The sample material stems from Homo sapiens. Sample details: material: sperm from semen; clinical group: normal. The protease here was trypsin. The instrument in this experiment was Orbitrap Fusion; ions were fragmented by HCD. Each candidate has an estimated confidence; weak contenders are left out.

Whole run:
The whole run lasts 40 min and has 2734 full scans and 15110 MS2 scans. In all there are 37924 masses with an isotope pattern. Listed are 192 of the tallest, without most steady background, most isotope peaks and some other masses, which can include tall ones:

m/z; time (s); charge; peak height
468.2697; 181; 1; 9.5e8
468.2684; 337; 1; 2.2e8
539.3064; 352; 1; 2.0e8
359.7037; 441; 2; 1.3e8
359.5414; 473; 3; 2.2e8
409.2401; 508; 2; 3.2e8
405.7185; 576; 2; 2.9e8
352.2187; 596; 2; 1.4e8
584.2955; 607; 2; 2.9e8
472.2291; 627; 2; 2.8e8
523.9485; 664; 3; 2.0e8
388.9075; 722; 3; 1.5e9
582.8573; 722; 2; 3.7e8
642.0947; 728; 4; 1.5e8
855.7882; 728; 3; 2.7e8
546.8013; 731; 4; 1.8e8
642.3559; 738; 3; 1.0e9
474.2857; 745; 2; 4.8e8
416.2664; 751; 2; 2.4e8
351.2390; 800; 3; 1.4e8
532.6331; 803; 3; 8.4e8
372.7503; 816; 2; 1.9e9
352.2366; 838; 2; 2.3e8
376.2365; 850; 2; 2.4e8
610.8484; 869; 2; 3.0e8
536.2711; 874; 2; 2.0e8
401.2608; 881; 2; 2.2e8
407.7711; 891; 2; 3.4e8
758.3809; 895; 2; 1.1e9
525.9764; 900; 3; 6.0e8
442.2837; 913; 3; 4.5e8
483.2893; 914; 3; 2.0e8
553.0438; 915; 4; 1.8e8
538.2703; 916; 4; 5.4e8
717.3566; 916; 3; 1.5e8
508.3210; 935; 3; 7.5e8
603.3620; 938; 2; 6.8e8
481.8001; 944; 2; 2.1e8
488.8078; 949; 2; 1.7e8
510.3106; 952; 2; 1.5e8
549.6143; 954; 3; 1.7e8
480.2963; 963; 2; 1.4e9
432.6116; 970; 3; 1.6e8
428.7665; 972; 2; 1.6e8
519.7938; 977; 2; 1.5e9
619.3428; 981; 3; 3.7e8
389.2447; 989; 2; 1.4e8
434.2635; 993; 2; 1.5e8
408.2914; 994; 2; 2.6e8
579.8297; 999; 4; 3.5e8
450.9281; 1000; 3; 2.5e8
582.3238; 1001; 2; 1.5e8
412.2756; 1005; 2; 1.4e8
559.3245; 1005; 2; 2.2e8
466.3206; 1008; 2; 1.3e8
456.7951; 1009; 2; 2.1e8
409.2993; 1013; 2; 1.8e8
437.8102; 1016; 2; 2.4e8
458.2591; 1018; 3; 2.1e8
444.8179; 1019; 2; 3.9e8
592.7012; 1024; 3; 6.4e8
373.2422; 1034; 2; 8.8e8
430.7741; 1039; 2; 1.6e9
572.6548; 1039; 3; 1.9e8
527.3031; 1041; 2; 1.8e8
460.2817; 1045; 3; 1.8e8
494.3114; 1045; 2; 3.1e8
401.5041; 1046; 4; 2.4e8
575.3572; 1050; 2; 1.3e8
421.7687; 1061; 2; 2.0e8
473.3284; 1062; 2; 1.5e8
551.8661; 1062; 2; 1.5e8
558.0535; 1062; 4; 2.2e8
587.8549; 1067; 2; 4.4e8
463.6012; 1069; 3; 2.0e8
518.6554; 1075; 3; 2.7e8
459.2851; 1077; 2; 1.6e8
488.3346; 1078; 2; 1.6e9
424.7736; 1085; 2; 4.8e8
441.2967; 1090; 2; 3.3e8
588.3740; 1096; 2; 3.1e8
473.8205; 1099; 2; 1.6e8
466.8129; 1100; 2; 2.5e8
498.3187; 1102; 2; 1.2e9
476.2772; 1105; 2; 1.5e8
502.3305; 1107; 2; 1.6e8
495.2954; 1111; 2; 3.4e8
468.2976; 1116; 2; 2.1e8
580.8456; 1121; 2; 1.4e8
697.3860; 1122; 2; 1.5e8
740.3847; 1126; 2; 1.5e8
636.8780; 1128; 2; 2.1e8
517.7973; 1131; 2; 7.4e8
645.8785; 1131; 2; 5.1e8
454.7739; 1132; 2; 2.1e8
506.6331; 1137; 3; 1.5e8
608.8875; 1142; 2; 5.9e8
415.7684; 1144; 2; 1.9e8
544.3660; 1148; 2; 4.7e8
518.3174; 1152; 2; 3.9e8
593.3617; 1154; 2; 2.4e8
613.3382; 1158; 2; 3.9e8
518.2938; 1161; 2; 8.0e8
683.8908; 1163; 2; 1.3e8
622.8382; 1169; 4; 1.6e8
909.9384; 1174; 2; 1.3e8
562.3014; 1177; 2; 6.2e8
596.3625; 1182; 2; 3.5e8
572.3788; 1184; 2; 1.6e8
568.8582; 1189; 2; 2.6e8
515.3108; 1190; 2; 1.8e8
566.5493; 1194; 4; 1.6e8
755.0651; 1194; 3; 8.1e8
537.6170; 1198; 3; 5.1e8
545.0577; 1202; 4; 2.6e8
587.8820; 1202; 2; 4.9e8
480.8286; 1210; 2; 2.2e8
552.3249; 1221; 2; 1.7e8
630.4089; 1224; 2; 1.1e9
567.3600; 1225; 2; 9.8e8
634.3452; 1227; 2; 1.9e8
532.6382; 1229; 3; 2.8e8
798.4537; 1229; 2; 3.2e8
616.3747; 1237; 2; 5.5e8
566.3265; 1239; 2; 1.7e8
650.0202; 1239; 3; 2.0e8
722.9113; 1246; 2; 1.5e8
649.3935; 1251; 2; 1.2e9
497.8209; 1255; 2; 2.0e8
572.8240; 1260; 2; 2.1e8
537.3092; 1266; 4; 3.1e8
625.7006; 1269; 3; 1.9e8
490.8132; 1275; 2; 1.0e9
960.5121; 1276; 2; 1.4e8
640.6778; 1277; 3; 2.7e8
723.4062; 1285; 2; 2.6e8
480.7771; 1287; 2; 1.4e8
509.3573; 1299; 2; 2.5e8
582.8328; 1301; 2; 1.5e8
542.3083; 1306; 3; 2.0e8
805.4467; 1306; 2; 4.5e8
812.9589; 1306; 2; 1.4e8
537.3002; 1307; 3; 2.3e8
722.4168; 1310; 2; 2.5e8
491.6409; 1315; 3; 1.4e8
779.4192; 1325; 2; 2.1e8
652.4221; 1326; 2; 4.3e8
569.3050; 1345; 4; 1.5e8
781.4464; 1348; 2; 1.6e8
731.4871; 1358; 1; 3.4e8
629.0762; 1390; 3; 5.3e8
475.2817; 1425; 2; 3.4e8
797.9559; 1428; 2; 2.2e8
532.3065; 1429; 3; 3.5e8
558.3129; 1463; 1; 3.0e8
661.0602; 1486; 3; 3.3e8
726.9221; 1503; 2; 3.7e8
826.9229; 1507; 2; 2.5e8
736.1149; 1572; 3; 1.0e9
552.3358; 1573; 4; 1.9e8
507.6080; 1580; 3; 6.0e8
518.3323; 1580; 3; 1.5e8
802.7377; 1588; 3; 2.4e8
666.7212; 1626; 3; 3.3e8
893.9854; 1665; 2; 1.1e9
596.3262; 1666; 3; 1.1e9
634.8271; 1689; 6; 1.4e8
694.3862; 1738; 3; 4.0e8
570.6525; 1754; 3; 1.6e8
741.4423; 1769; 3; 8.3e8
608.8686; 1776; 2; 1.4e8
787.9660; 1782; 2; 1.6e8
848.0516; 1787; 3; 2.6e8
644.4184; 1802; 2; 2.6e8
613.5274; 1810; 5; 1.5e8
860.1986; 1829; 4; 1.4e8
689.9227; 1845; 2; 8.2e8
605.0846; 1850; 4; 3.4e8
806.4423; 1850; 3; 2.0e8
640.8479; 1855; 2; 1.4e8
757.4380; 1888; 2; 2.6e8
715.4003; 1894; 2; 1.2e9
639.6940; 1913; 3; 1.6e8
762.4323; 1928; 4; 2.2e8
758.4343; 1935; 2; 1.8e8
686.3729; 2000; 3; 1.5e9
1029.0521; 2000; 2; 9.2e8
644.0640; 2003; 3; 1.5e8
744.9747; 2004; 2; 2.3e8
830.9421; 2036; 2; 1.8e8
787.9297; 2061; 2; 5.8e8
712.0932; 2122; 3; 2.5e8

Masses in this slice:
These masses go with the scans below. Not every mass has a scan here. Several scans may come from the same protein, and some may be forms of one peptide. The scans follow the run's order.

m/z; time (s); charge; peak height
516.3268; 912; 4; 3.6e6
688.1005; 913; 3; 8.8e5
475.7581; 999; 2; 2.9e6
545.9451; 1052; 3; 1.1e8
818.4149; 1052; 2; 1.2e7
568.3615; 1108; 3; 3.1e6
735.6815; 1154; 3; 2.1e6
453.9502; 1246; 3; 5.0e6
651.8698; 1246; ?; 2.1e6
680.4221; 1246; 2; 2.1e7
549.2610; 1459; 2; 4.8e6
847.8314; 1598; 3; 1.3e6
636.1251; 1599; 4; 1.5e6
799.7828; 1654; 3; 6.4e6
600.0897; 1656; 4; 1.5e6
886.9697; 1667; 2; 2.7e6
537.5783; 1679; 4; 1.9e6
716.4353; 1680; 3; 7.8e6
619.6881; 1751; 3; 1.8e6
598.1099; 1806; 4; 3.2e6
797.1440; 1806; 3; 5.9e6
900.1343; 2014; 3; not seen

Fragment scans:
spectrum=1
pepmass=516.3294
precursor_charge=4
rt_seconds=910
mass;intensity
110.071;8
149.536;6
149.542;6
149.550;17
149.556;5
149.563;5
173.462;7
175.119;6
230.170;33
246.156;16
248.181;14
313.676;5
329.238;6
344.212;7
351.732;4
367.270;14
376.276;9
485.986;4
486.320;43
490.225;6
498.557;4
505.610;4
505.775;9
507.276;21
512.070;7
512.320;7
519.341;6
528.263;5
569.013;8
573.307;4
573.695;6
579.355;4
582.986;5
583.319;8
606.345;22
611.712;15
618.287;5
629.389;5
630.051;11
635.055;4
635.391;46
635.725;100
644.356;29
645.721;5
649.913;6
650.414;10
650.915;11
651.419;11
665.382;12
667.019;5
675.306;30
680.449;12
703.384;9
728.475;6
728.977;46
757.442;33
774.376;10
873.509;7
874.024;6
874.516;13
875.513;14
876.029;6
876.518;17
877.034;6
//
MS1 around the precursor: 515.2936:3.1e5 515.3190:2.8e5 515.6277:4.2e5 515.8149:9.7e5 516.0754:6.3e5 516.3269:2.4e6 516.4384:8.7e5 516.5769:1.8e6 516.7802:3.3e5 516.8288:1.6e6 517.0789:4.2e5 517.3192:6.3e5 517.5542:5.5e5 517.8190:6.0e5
Matched peaks: 230.170 whole tag; 344.212 b1; 367.270 y2++; 376.276 y1; 486.320 y7+++; 507.276 b2; 512.070 p-NH3++++; 512.320 p-NH3++++ M+1; 519.341 y8+++; 573.695 y9+++; 579.355 b6++; 606.345 b3; 665.382 b8++; 680.449 y6++; 728.977 y7++
Proposed sequence: [TMT6plex]-NYVPPK[TMT6plex]GDK[TMT6plex]K[TMT6plex]
Posterior probability: 90%
Competing matches: nothing close
Source protein: High mobility group protein B2 (HMGB2, P26583)

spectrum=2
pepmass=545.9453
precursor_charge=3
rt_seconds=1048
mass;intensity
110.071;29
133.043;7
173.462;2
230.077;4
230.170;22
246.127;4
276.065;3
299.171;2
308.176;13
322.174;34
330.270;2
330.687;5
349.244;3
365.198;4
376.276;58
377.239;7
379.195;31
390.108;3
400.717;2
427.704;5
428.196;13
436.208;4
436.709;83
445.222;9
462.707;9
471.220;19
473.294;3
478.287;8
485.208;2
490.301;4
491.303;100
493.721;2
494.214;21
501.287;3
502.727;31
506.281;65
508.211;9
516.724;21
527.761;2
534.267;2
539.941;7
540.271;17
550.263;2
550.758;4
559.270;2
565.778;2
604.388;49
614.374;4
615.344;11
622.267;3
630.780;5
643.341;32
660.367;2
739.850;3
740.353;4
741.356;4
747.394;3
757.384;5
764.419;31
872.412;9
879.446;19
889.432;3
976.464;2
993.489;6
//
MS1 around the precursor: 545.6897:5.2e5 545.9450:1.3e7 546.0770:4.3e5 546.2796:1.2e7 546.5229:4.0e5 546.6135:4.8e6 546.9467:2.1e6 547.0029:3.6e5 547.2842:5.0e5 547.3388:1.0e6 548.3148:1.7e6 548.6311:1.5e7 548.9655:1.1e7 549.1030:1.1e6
Matched peaks: 110.071 imm. H; 133.043 imm. C(cam); 230.077 ND internal; 230.170 whole tag; 276.065 DC[Carbamidomethyl] internal; 322.174 b3++; 349.244 a1; 376.276 y1; 377.239 b1; 379.195 b4++; 390.108 NDC[Carbamidomethyl] internal; 427.704 b5-H2O++; 428.196 b5-NH3++; 436.709 b5++; 473.294 y2-H2O; 478.287 a2; 491.303 y2; 506.281 b2; 508.211 b6-NH3++; 516.724 b6++; 539.941 p-H2O+++; 540.271 p-NH3+++; 565.778 y7++; 604.388 y3; 615.344 a3; 622.267 b8-NH3++; 630.780 b8++; 643.341 b3; 740.353 b4-NH3; 747.394 y4-NH3; 757.384 b4; 764.419 y4; 872.412 b5; 879.446 y5; 976.464 y6-NH3; 993.489 y6
Proposed sequence: [TMT6plex]-FEHNDC[Carbamidomethyl]LDK[TMT6plex]
Posterior probability: 99%
Competing matches: nothing close
Source protein: GLIPR1-like protein 1 (GLIPR1L1, Q6UWM5)

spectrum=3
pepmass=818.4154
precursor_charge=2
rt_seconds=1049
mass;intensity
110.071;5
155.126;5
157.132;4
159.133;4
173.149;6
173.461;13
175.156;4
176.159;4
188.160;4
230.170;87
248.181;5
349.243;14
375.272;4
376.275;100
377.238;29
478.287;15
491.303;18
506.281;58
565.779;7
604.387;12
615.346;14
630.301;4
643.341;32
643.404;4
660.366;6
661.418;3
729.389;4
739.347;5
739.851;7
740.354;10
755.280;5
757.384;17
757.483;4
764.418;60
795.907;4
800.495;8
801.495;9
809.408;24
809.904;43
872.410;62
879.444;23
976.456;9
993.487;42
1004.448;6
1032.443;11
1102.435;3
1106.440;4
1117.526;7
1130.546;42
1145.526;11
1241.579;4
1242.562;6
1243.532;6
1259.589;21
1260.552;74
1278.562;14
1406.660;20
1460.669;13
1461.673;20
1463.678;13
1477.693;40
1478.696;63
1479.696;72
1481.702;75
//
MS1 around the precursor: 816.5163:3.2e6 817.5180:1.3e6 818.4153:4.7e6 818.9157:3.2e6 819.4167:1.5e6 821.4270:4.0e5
The same neutral mass as scan 2, in a different charge state and at about the same time. The peaks in common include scan 2's b5, y1, y2, y3, y4, y5, y6 and y7++.
Matched peaks: 110.071 imm. H; 230.170 whole tag; 349.243 a1; 376.275 y1; 377.238 b1; 478.287 a2; 491.303 y2; 506.281 b2; 565.779 y7++; 604.387 y3; 615.346 a3; 630.301 y8++; 643.341 b3; 729.389 a4; 740.354 b4-NH3; 757.384 b4; 764.418 y4; 809.408 p-H2O++; 809.904 p-NH3++; 872.410 b5; 879.444 y5; 976.456 y6-NH3; 993.487 y6; 1004.448 a6; 1032.443 b6; 1117.526 a7; 1130.546 y7; 1145.526 b7; 1241.579 y8-H2O; 1243.532 b8-NH3; 1259.589 y8; 1260.552 b8
Proposed sequence: [TMT6plex]-FEHNDC[Carbamidomethyl]LDK[TMT6plex]
Posterior probability: 99%
Competing matches: nothing close
Source protein: GLIPR1-like protein 1 (GLIPR1L1, Q6UWM5)

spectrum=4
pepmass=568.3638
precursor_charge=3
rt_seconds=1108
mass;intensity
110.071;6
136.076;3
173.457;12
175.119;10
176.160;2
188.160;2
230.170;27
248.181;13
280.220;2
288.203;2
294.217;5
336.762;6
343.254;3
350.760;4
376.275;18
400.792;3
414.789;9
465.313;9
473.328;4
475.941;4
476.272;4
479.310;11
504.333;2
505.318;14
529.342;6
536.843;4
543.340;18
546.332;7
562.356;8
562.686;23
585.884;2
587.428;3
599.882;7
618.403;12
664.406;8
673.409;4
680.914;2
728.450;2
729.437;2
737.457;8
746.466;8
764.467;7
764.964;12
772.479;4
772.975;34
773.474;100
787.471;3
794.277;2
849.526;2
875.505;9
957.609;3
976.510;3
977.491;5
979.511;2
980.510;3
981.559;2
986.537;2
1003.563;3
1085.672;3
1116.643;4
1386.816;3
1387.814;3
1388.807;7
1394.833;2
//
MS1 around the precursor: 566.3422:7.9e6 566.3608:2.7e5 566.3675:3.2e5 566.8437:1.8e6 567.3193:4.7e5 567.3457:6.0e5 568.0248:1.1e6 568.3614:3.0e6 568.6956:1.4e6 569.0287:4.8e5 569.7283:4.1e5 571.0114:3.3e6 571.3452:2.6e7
Matched peaks: 230.170 whole tag; 294.217 b1++; 350.760 b2++; 376.275 y1; 414.789 b3++; 479.310 b4++; 505.318 y2; 543.340 b5++; 562.356 p-H2O+++; 562.686 p-NH3+++; 587.428 b1; 599.882 b6++; 618.403 y3; 664.406 b7++; 728.450 y4-H2O; 729.437 y4-NH3; 746.466 y4; 875.505 y5; 957.609 b4; 986.537 y6-NH3; 1003.563 y6; 1085.672 b5; 1116.643 y7
Proposed sequence: [TMT6plex]-K[TMT6plex]LQEQLEK[TMT6plex]
Posterior probability: 99%
Competing matches: nothing close
Source protein: Ribosome-binding protein 1 (RRBP1, Q9P2E9)

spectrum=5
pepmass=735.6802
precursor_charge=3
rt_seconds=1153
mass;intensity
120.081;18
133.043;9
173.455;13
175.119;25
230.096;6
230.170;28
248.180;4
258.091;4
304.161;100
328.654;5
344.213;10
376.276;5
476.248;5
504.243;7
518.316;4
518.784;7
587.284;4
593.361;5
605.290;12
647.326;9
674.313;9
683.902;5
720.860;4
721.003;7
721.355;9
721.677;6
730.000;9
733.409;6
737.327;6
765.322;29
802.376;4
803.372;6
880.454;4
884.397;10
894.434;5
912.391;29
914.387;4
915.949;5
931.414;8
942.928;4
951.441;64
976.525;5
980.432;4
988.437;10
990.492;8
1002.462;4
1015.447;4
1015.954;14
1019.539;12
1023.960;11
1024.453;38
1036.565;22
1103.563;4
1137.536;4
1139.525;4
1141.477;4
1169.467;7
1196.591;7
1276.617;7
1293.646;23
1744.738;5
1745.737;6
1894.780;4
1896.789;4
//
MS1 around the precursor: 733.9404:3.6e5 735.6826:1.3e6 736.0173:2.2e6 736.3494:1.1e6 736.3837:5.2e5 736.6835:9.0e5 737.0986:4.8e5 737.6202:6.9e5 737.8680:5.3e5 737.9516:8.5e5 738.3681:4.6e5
Matched peaks: 120.081 imm. F; 133.043 imm. C(cam); 175.119 y1; 230.096 PC[Carbamidomethyl]-CO internal; 230.170 whole tag; 258.091 PC[Carbamidomethyl] internal; 304.161 y2; 344.213 b1; 476.248 a2; 504.243 b2; 518.784 y6++; 587.284 b3-H2O; 605.290 b3; 647.326 y8++; 720.860 y9++; 730.000 p-NH3+++; 733.409 PYK[TMT6plex]D internal; 737.327 a4; 765.322 b4; 884.397 a5; 912.391 b5; 931.414 y12++; 942.928 b11-NH3++; 951.441 b11++; 990.492 PC[Carbamidomethyl]PYK[TMT6plex]D internal; 1015.954 b12++; 1019.539 y6-NH3; 1036.565 y6; 1141.477 a7; 1169.467 b7; 1196.591 y7; 1276.617 y8-NH3; 1293.646 y8
Proposed sequence: [TMT6plex]-NC[Carbamidomethyl]TC[Carbamidomethyl]FPC[Carbamidomethyl]PYK[TMT6plex]DER
Posterior probability: 99%
Competing matches: nothing close
Source protein: Tripartite motif-containing protein 42 (TRIM42, Q8IWZ5)

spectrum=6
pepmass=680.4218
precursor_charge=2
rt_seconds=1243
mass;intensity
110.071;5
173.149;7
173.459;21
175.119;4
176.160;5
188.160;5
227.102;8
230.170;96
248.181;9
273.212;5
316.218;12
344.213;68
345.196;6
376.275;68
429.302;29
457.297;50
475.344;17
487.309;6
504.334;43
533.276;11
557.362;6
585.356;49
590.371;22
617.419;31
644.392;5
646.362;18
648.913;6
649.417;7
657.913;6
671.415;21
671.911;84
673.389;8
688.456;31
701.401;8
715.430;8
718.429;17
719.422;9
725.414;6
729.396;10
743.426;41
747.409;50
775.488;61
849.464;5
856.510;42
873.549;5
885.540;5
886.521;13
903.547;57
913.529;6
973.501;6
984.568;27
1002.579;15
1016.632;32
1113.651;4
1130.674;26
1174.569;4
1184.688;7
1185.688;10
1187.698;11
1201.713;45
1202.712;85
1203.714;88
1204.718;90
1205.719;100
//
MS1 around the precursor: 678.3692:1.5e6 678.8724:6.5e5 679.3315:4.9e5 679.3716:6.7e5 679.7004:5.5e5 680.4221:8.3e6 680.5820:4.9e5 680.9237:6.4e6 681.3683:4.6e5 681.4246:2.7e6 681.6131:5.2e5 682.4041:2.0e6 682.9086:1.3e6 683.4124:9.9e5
Matched peaks: 230.170 whole tag; 316.218 a1; 344.213 b1; 376.275 y1; 429.302 a2; 457.297 b2; 487.309 y2-NH3; 504.334 y2; 557.362 a3; 585.356 b3; 617.419 y3; 671.415 p-H2O++; 671.911 p-NH3++; 688.456 y4; 715.430 a5; 725.414 b5-H2O; 743.426 b5; 775.488 y5; 856.510 b6; 885.540 y6-H2O; 886.521 y6-NH3; 903.547 y6; 984.568 b7; 1016.632 y7
Proposed sequence: [TMT6plex]-NIQSALQK[TMT6plex]
Posterior probability: 99%
Competing matches: nothing close
Source protein: Tripartite motif-containing protein 42 (TRIM42, Q8IWZ5)

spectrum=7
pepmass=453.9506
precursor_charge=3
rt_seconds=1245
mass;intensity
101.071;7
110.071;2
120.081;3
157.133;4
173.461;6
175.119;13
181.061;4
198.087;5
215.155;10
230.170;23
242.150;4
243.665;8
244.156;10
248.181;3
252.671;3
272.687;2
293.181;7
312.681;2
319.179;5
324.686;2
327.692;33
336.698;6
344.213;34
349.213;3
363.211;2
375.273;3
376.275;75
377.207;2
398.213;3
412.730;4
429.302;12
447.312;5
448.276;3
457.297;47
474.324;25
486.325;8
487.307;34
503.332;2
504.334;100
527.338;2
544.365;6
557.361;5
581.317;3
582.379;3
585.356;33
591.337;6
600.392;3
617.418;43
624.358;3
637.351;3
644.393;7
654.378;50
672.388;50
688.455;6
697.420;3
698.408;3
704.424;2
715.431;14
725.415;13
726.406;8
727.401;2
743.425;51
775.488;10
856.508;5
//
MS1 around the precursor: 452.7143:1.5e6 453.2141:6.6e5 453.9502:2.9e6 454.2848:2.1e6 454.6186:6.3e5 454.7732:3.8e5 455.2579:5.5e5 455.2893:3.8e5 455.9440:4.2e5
The same neutral mass as scan 6, at another charge and at about the same time. Recurring here: scan 6's b3, b5, b6, y1, y2, y3, y4 and y5.
Matched peaks: 101.071 imm. Q; 230.170 whole tag; 242.150 IQ internal; 244.156 y2-NH3++; 252.671 y2++; 344.213 b1; 376.275 y1; 429.302 a2; 448.276 p-NH3+++; 457.297 b2; 486.325 y2-H2O; 487.307 y2-NH3; 504.334 y2; 557.361 a3; 585.356 b3; 600.392 y3-NH3; 617.418 y3; 644.393 a4; 654.378 b4-H2O; 672.388 b4; 688.455 y4; 715.431 a5; 725.415 b5-H2O; 743.425 b5; 775.488 y5; 856.508 b6
Proposed sequence: [TMT6plex]-NIQSALQK[TMT6plex]
Posterior probability: 99%
Competing matches: nothing close
Source protein: Tripartite motif-containing protein 42 (TRIM42, Q8IWZ5)

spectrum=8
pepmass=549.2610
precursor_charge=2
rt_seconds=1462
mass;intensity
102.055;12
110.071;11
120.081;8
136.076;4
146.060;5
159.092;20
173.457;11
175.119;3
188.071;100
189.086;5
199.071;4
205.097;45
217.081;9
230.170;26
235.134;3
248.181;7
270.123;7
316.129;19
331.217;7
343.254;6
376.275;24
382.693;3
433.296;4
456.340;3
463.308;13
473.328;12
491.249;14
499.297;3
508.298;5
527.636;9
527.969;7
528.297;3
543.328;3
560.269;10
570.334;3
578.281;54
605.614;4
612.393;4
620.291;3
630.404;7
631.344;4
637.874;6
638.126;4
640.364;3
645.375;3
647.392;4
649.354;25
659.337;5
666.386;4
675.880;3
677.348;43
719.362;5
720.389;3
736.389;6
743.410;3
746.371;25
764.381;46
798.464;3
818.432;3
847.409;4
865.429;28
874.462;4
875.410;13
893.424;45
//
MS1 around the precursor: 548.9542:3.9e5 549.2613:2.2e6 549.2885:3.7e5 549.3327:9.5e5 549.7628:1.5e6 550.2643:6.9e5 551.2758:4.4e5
Matched peaks: 102.055 imm. E; 159.092 imm. W; 189.086 SE-CO internal; 199.071 SE-H2O internal; 205.097 y1; 217.081 SE internal; 230.170 whole tag; 316.129 y2-H2O; 331.217 b1; 491.249 b2; 560.269 b3-H2O; 578.281 b3; 649.354 a4; 659.337 b4-H2O; 677.348 b4; 736.389 a5; 746.371 b5-H2O; 764.381 b5; 865.429 a6; 875.410 b6-H2O; 893.424 b6
Proposed sequence: [TMT6plex]-TC[Carbamidomethyl]SVSEW
Posterior probability: 99%
Competing matches: nothing close
Source protein: Beta-microseminoprotein (MSMB, P08118)

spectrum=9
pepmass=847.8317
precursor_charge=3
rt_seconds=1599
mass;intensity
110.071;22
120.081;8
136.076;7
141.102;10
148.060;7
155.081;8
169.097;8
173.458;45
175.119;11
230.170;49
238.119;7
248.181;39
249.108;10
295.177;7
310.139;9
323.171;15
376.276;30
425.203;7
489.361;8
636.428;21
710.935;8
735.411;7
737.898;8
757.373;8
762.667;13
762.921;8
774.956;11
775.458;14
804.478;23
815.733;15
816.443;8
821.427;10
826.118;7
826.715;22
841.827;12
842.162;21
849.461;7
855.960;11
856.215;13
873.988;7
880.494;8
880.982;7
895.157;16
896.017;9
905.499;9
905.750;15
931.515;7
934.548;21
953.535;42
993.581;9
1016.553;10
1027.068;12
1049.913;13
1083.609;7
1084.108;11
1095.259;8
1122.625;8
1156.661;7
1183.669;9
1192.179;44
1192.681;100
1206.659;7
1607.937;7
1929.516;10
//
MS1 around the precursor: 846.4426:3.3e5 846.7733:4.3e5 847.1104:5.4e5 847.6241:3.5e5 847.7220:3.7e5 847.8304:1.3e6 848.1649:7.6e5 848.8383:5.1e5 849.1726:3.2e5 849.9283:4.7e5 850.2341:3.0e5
Matched peaks: 120.081 imm. F; 230.170 whole tag; 376.276 y1; 489.361 y2; 636.428 y3; 774.956 b7++; 775.458 b7++ M+1; 804.478 y9++; 841.827 p-H2O+++; 842.162 p-NH3+++; 880.494 y5; 896.017 b9++; 934.548 b4; 953.535 b10++; 993.581 y6; 1027.068 b11++; 1083.609 b12++; 1084.108 b12++ M+1; 1122.625 y7; 1607.937 y9
Proposed sequence: [TMT6plex]-TMK[TMT6plex]DK[TMT6plex]QELEDFIK[TMT6plex]
Posterior probability: 99%
Competing matches: nothing close
Source protein: Rab GTPase-binding effector protein 1 (RABEP1, Q15276)

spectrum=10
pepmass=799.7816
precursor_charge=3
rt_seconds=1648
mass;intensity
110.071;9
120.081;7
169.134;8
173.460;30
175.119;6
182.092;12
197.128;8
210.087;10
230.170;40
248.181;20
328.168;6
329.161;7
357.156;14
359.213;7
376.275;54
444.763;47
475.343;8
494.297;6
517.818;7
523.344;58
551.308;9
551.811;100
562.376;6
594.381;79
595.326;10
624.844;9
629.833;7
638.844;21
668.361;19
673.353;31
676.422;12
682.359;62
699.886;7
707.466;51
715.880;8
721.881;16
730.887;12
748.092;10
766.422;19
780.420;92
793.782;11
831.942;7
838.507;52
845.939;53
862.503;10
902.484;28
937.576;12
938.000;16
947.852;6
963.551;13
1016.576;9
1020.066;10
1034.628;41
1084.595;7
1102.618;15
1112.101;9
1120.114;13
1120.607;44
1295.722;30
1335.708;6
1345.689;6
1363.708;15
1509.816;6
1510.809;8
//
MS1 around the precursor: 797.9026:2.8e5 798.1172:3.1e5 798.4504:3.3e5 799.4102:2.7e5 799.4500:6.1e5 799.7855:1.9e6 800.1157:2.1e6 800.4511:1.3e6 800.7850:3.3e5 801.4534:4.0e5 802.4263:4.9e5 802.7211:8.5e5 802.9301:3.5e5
Matched peaks: 120.081 imm. F; 169.134 PV-CO internal; 197.128 PV internal; 230.170 whole tag; 328.168 PVM internal; 359.213 b1; 376.275 y1; 444.763 b4++; 494.297 b5++; 517.818 y7++; 523.344 y2; 551.811 b6++; 594.381 y3; 595.326 b7++; 629.833 b8-H2O++; 638.844 b8++; 673.353 b9-H2O++; 682.359 b9++; 707.466 y4; 721.881 b10-H2O++; 730.887 b10++; 780.420 b11++; 793.782 p-H2O+++; 838.507 y5; 845.939 b12++; 902.484 b13++; 937.576 y6; 938.000 b14++; 1020.066 y15++; 1034.628 y7; 1084.595 b6-H2O; 1102.618 b6; 1295.722 y10; 1335.708 a9; 1345.689 b9-H2O; 1363.708 b9; 1509.816 y12; 1510.809 y12 M+1
Proposed sequence: [TMT6plex]-EGK[TMT6plex]DVN[Deamidated]SSSPVMLAFK[TMT6plex]
Posterior probability: 99%
Competing matches: nothing close
Source protein: Translin-associated protein X (TSNAX, Q99598)

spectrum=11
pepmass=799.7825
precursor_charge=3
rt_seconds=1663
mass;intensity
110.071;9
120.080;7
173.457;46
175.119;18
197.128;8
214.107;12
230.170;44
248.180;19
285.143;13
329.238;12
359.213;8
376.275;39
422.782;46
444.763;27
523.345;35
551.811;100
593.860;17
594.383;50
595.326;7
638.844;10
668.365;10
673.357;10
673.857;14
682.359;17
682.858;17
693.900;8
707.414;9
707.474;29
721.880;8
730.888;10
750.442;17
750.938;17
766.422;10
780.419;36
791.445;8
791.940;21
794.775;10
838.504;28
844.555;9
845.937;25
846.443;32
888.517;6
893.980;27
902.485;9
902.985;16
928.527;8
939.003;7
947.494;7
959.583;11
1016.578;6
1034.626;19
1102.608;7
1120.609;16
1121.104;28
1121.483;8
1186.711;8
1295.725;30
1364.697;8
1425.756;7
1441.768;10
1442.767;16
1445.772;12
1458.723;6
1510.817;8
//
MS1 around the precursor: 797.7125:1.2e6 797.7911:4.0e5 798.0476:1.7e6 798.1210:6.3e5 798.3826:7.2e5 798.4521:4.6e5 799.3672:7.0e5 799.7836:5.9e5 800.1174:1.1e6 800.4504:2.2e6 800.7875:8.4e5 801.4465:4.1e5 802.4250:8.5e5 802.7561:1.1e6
Same precursor as scan 10 and at about the same time. The peaks in common include scan 10's b12++, b13++, y1, y2, y3, y5, y7 and y10.
Matched peaks: 120.080 imm. F; 197.128 PV internal; 230.170 whole tag; 359.213 b1; 376.275 y1; 444.763 b4++; 523.345 y2; 551.811 b6++; 594.383 y3; 595.326 b7++; 638.844 b8++; 673.357 b9-H2O++; 673.857 b9-H2O++ M+1; 682.359 b9++; 682.858 b9++ M+1; 721.880 b10-H2O++; 730.888 b10++; 780.419 b11++; 838.504 y5; 845.937 b12++; 846.443 b12++ M+1; 888.517 b4; 902.485 b13++; 902.985 b13++ M+1; 1034.626 y7; 1102.608 b6; 1295.725 y10
Proposed sequence: [TMT6plex]-EGK[TMT6plex]DVN[Deamidated]SSSPVMLAFK[TMT6plex]
Posterior probability: 98%
Competing matches: nothing close
Source protein: Translin-associated protein X (TSNAX, Q99598)

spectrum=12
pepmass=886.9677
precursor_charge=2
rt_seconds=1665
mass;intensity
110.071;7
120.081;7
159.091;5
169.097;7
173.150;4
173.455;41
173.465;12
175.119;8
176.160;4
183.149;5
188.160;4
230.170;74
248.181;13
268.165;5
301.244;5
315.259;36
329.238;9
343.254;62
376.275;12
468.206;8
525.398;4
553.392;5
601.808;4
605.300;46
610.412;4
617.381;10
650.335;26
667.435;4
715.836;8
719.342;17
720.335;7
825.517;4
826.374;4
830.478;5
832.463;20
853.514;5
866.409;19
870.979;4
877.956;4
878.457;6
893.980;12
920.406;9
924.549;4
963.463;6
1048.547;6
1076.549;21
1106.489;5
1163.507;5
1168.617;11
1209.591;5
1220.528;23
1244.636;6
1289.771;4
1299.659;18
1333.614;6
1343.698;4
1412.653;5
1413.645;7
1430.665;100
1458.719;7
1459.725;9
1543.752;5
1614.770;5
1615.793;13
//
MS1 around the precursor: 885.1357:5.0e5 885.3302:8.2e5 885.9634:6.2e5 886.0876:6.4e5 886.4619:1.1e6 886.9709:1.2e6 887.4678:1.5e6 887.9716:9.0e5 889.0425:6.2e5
Matched peaks: 159.091 imm. W; 175.119 y1; 230.170 whole tag; 268.165 PLG internal; 315.259 a1; 343.254 b1; 525.398 a3; 553.392 b3; 605.300 y6; 610.412 b4; 667.435 b5; 715.836 y14++; 825.517 a6; 853.514 b6; 877.956 p-H2O++; 878.457 p-H2O++ M+1; 920.406 y9; 924.549 b7; 1106.489 y10; 1163.507 y11; 1168.617 b9; 1220.528 y12; 1333.614 y13; 1412.653 y14-H2O; 1413.645 y14-NH3; 1430.665 y14
Proposed sequence: [TMT6plex]-LPLGGWAEDGQSASR
Posterior probability: 90%
Competing matches: nothing close
Source protein: Autophagy-related protein 9A (ATG9A, Q7Z3C6)

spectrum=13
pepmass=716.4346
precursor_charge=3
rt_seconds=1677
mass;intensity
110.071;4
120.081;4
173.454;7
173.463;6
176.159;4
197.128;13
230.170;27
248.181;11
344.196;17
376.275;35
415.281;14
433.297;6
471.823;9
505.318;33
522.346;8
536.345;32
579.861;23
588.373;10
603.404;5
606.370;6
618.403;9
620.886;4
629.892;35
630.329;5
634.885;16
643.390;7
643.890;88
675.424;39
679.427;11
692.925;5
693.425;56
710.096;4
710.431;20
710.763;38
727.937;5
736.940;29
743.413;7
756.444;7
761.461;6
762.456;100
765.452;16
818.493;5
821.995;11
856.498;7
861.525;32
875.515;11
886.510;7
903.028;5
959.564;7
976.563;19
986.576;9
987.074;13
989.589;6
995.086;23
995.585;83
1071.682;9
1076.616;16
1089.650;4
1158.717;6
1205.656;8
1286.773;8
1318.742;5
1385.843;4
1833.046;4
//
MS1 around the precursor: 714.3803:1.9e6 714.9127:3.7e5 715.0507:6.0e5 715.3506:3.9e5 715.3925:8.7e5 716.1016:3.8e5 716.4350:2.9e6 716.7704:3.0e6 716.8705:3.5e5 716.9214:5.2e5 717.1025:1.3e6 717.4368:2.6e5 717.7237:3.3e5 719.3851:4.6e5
Matched peaks: 230.170 whole tag; 376.275 y1; 415.281 b3++; 471.823 b4++; 505.318 y2; 536.345 b5++; 579.861 b6++; 618.403 y3; 634.885 b7-H2O++; 643.890 b7++; 675.424 y4; 693.425 b8++; 710.431 p-H2O+++; 710.763 p-NH3+++; 727.937 b9-H2O++; 736.940 b9++; 756.444 b10-H2O++; 762.456 y5; 765.452 b10++; 821.995 b11++; 861.525 y6; 886.510 b12++; 903.028 y12++; 989.589 y7; 1071.682 b5; 1076.616 y8; 1158.717 b6; 1205.656 y9; 1286.773 b7; 1318.742 y10; 1385.843 b8
Proposed sequence: [TMT6plex]-LK[TMT6plex]ELESQVSGLEK[TMT6plex]
Posterior probability: 99%
Competing matches: nothing close
Source protein: Ribosome-binding protein 1 (RRBP1, Q9P2E9)

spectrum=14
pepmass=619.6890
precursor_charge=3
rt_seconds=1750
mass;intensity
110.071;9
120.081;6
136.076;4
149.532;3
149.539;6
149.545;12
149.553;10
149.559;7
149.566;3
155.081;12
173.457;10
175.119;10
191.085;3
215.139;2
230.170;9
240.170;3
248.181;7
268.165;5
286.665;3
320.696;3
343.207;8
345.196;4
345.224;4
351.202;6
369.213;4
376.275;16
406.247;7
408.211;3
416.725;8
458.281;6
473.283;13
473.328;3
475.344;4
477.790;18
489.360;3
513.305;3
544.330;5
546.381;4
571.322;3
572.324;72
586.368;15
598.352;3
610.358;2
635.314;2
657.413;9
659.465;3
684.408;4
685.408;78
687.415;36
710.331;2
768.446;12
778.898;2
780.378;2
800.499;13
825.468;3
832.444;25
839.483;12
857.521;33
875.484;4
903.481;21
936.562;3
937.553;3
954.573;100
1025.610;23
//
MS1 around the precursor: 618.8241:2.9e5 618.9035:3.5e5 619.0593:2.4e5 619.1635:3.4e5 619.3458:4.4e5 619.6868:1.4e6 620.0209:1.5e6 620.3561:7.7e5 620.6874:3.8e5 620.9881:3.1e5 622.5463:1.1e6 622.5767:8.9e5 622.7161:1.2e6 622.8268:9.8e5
Matched peaks: 155.081 PG internal; 175.119 y1; 215.139 LT internal; 230.170 whole tag; 268.165 PGL internal; 345.196 b1; 345.224 y3; 369.213 PGLT internal; 458.281 b2; 473.283 y4; 477.790 y9++; 513.305 y10++; 544.330 a3; 572.324 b3; 586.368 y5; 598.352 p-CH4SO+++; 610.358 PGLTIQ internal; 657.413 a4; 685.408 b4; 687.415 y6; 768.446 b5-CH4SO; 800.499 y7; 832.444 b5; 839.483 b6-CH4SO; 857.521 y8; 875.484 a6; 903.481 b6; 936.562 y9-H2O; 937.553 y9-NH3; 954.573 y9; 1025.610 y10
Proposed sequence: [TMT6plex]-DLNLM[Oxidation]APGLTIQAVR
Posterior probability: 99%
Competing matches: nothing close
Source protein: Erlin-1 (ERLIN1, O75477)

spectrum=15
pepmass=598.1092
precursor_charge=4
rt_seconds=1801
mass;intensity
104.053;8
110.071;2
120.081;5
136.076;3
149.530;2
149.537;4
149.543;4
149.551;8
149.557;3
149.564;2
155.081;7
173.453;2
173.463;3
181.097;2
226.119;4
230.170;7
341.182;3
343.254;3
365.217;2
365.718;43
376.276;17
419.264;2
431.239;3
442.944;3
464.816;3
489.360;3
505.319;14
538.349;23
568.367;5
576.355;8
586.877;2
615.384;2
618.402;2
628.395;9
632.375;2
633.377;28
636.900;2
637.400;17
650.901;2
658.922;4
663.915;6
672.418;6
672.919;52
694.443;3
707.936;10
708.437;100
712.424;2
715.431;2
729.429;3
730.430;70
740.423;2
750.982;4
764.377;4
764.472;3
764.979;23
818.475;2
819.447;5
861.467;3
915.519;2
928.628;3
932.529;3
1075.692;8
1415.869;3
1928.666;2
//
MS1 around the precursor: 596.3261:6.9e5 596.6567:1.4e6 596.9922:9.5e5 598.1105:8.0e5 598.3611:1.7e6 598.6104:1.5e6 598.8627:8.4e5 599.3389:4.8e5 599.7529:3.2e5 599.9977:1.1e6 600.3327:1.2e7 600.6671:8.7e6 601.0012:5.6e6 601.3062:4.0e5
Matched peaks: 104.053 imm. M; 120.081 imm. F; 155.081 PG internal; 226.119 PGA internal; 230.170 whole tag; 341.182 PTAA internal; 343.254 b1; 365.718 y5++; 376.276 y1; 431.239 y6++; 464.816 b4++; 505.319 y2; 538.349 b5++; 576.355 y3; 586.877 b6++; 628.395 b7-H2O++; 633.377 y4; 637.400 b7++; 663.915 b8-H2O++; 672.919 b8++; 708.437 b9++; 712.424 y5-H2O; 730.430 y5; 764.979 b10++; 861.467 y6; 928.628 b4; 1075.692 b5; 1415.869 b9
Proposed sequence: [TMT6plex]-LK[TMT6plex]EVFPTAALMPGAEK[TMT6plex]
Posterior probability: 99%
Competing matches: nothing close
Source protein: Pseudouridine-5'-phosphatase (PUDP, Q08623)

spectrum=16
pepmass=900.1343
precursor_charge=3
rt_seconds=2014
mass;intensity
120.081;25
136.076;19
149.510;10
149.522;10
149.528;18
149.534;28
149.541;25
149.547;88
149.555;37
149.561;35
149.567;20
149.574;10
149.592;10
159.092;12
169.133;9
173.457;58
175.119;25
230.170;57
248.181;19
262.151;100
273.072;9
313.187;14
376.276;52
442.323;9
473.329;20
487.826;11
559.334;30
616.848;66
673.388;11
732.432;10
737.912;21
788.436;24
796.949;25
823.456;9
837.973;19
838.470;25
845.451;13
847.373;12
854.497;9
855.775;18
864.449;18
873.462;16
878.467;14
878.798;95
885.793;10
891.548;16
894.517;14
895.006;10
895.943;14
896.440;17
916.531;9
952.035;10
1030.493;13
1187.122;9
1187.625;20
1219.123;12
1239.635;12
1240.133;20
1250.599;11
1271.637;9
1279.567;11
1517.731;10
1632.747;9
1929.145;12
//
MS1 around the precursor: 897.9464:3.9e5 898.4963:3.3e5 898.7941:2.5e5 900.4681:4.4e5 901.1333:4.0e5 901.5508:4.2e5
Matched peaks: 175.119 y1; 230.170 whole tag; 262.151 y2; 559.334 b6++; 616.848 b7++; 673.388 b8++; 737.912 b9++; 788.436 b10++; 837.973 b11++; 838.470 b11++ M+1; 847.373 y7-CH4SO; 878.798 p-CH4SO+++; 894.517 b12++; 1219.123 b17++; 1517.731 y13-CH4SO; 1632.747 y14-CH4SO
Proposed sequence: [TMT6plex]-TSNK[TMT6plex]IDDIETVINM[Oxidation]LC[Carbamidomethyl]N[Deamidated]SR
Posterior probability: 80%
Competing matches: [TMT6plex]-TSNK[TMT6plex]IDDIETVIN[Deamidated]M[Oxidation]LC[Carbamidomethyl]NSR [15%]
The fragments leave the site open.
Source protein: Sperm equatorial segment protein 1 (SPESP1, Q6UW49)

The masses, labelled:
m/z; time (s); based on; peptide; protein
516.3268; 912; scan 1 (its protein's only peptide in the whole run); [TMT6plex]-NYVPPK[TMT6plex]GDK[TMT6plex]K[TMT6plex]; HMGB2 (rests on one peptide)
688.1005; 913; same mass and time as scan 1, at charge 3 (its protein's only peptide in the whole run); [TMT6plex]-NYVPPK[TMT6plex]GDK[TMT6plex]K[TMT6plex]; HMGB2 (rests on one peptide)
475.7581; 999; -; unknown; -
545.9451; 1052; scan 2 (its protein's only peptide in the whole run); [TMT6plex]-FEHNDC[Carbamidomethyl]LDK[TMT6plex]; GLIPR1L1 (rests on one peptide)
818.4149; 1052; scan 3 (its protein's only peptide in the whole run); [TMT6plex]-FEHNDC[Carbamidomethyl]LDK[TMT6plex]; GLIPR1L1 (rests on one peptide)
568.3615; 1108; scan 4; [TMT6plex]-K[TMT6plex]LQEQLEK[TMT6plex]; RRBP1
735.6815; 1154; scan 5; [TMT6plex]-NC[Carbamidomethyl]TC[Carbamidomethyl]FPC[Carbamidomethyl]PYK[TMT6plex]DER; TRIM42
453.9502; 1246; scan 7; [TMT6plex]-NIQSALQK[TMT6plex]; TRIM42
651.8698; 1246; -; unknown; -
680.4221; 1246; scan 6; [TMT6plex]-NIQSALQK[TMT6plex]; TRIM42
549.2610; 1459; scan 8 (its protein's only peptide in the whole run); [TMT6plex]-TC[Carbamidomethyl]SVSEW; MSMB (rests on one peptide)
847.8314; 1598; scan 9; [TMT6plex]-TMK[TMT6plex]DK[TMT6plex]QELEDFIK[TMT6plex]; RABEP1
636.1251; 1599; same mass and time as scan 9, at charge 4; [TMT6plex]-TMK[TMT6plex]DK[TMT6plex]QELEDFIK[TMT6plex]; RABEP1
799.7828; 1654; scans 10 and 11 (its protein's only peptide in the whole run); [TMT6plex]-EGK[TMT6plex]DVN[Deamidated]SSSPVMLAFK[TMT6plex]; TSNAX (rests on one peptide)
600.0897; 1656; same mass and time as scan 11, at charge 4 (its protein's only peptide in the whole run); [TMT6plex]-EGK[TMT6plex]DVN[Deamidated]SSSPVMLAFK[TMT6plex]; TSNAX (rests on one peptide)
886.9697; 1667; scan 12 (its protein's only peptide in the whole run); [TMT6plex]-LPLGGWAEDGQSASR; ATG9A (rests on one peptide)
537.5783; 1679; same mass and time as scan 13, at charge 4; [TMT6plex]-LK[TMT6plex]ELESQVSGLEK[TMT6plex]; RRBP1
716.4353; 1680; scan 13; [TMT6plex]-LK[TMT6plex]ELESQVSGLEK[TMT6plex]; RRBP1
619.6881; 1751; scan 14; [TMT6plex]-DLNLM[Oxidation]APGLTIQAVR; ERLIN1
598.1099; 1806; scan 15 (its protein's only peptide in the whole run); [TMT6plex]-LK[TMT6plex]EVFPTAALMPGAEK[TMT6plex]; PUDP (rests on one peptide)
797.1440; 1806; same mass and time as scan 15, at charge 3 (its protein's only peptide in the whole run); [TMT6plex]-LK[TMT6plex]EVFPTAALMPGAEK[TMT6plex]; PUDP (rests on one peptide)
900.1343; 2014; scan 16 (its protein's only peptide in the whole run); [TMT6plex]-TSNK[TMT6plex]IDDIETVINM[Oxidation]LC[Carbamidomethyl]N[Deamidated]SR (site uncertain); SPESP1 (rests on one peptide)

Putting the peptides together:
- Scans 4 and 13: 2 peptides of Ribosome-binding protein 1 (RRBP1, Q9P2E9). These scans cover residues 989-1001 and 1390-1397 of its 1410 residues.
- Scans 5, 6 and 7: 2 peptides of Tripartite motif-containing protein 42 (TRIM42, Q8IWZ5). These scans cover residues 36-48 and 714-721 of its 723 residues.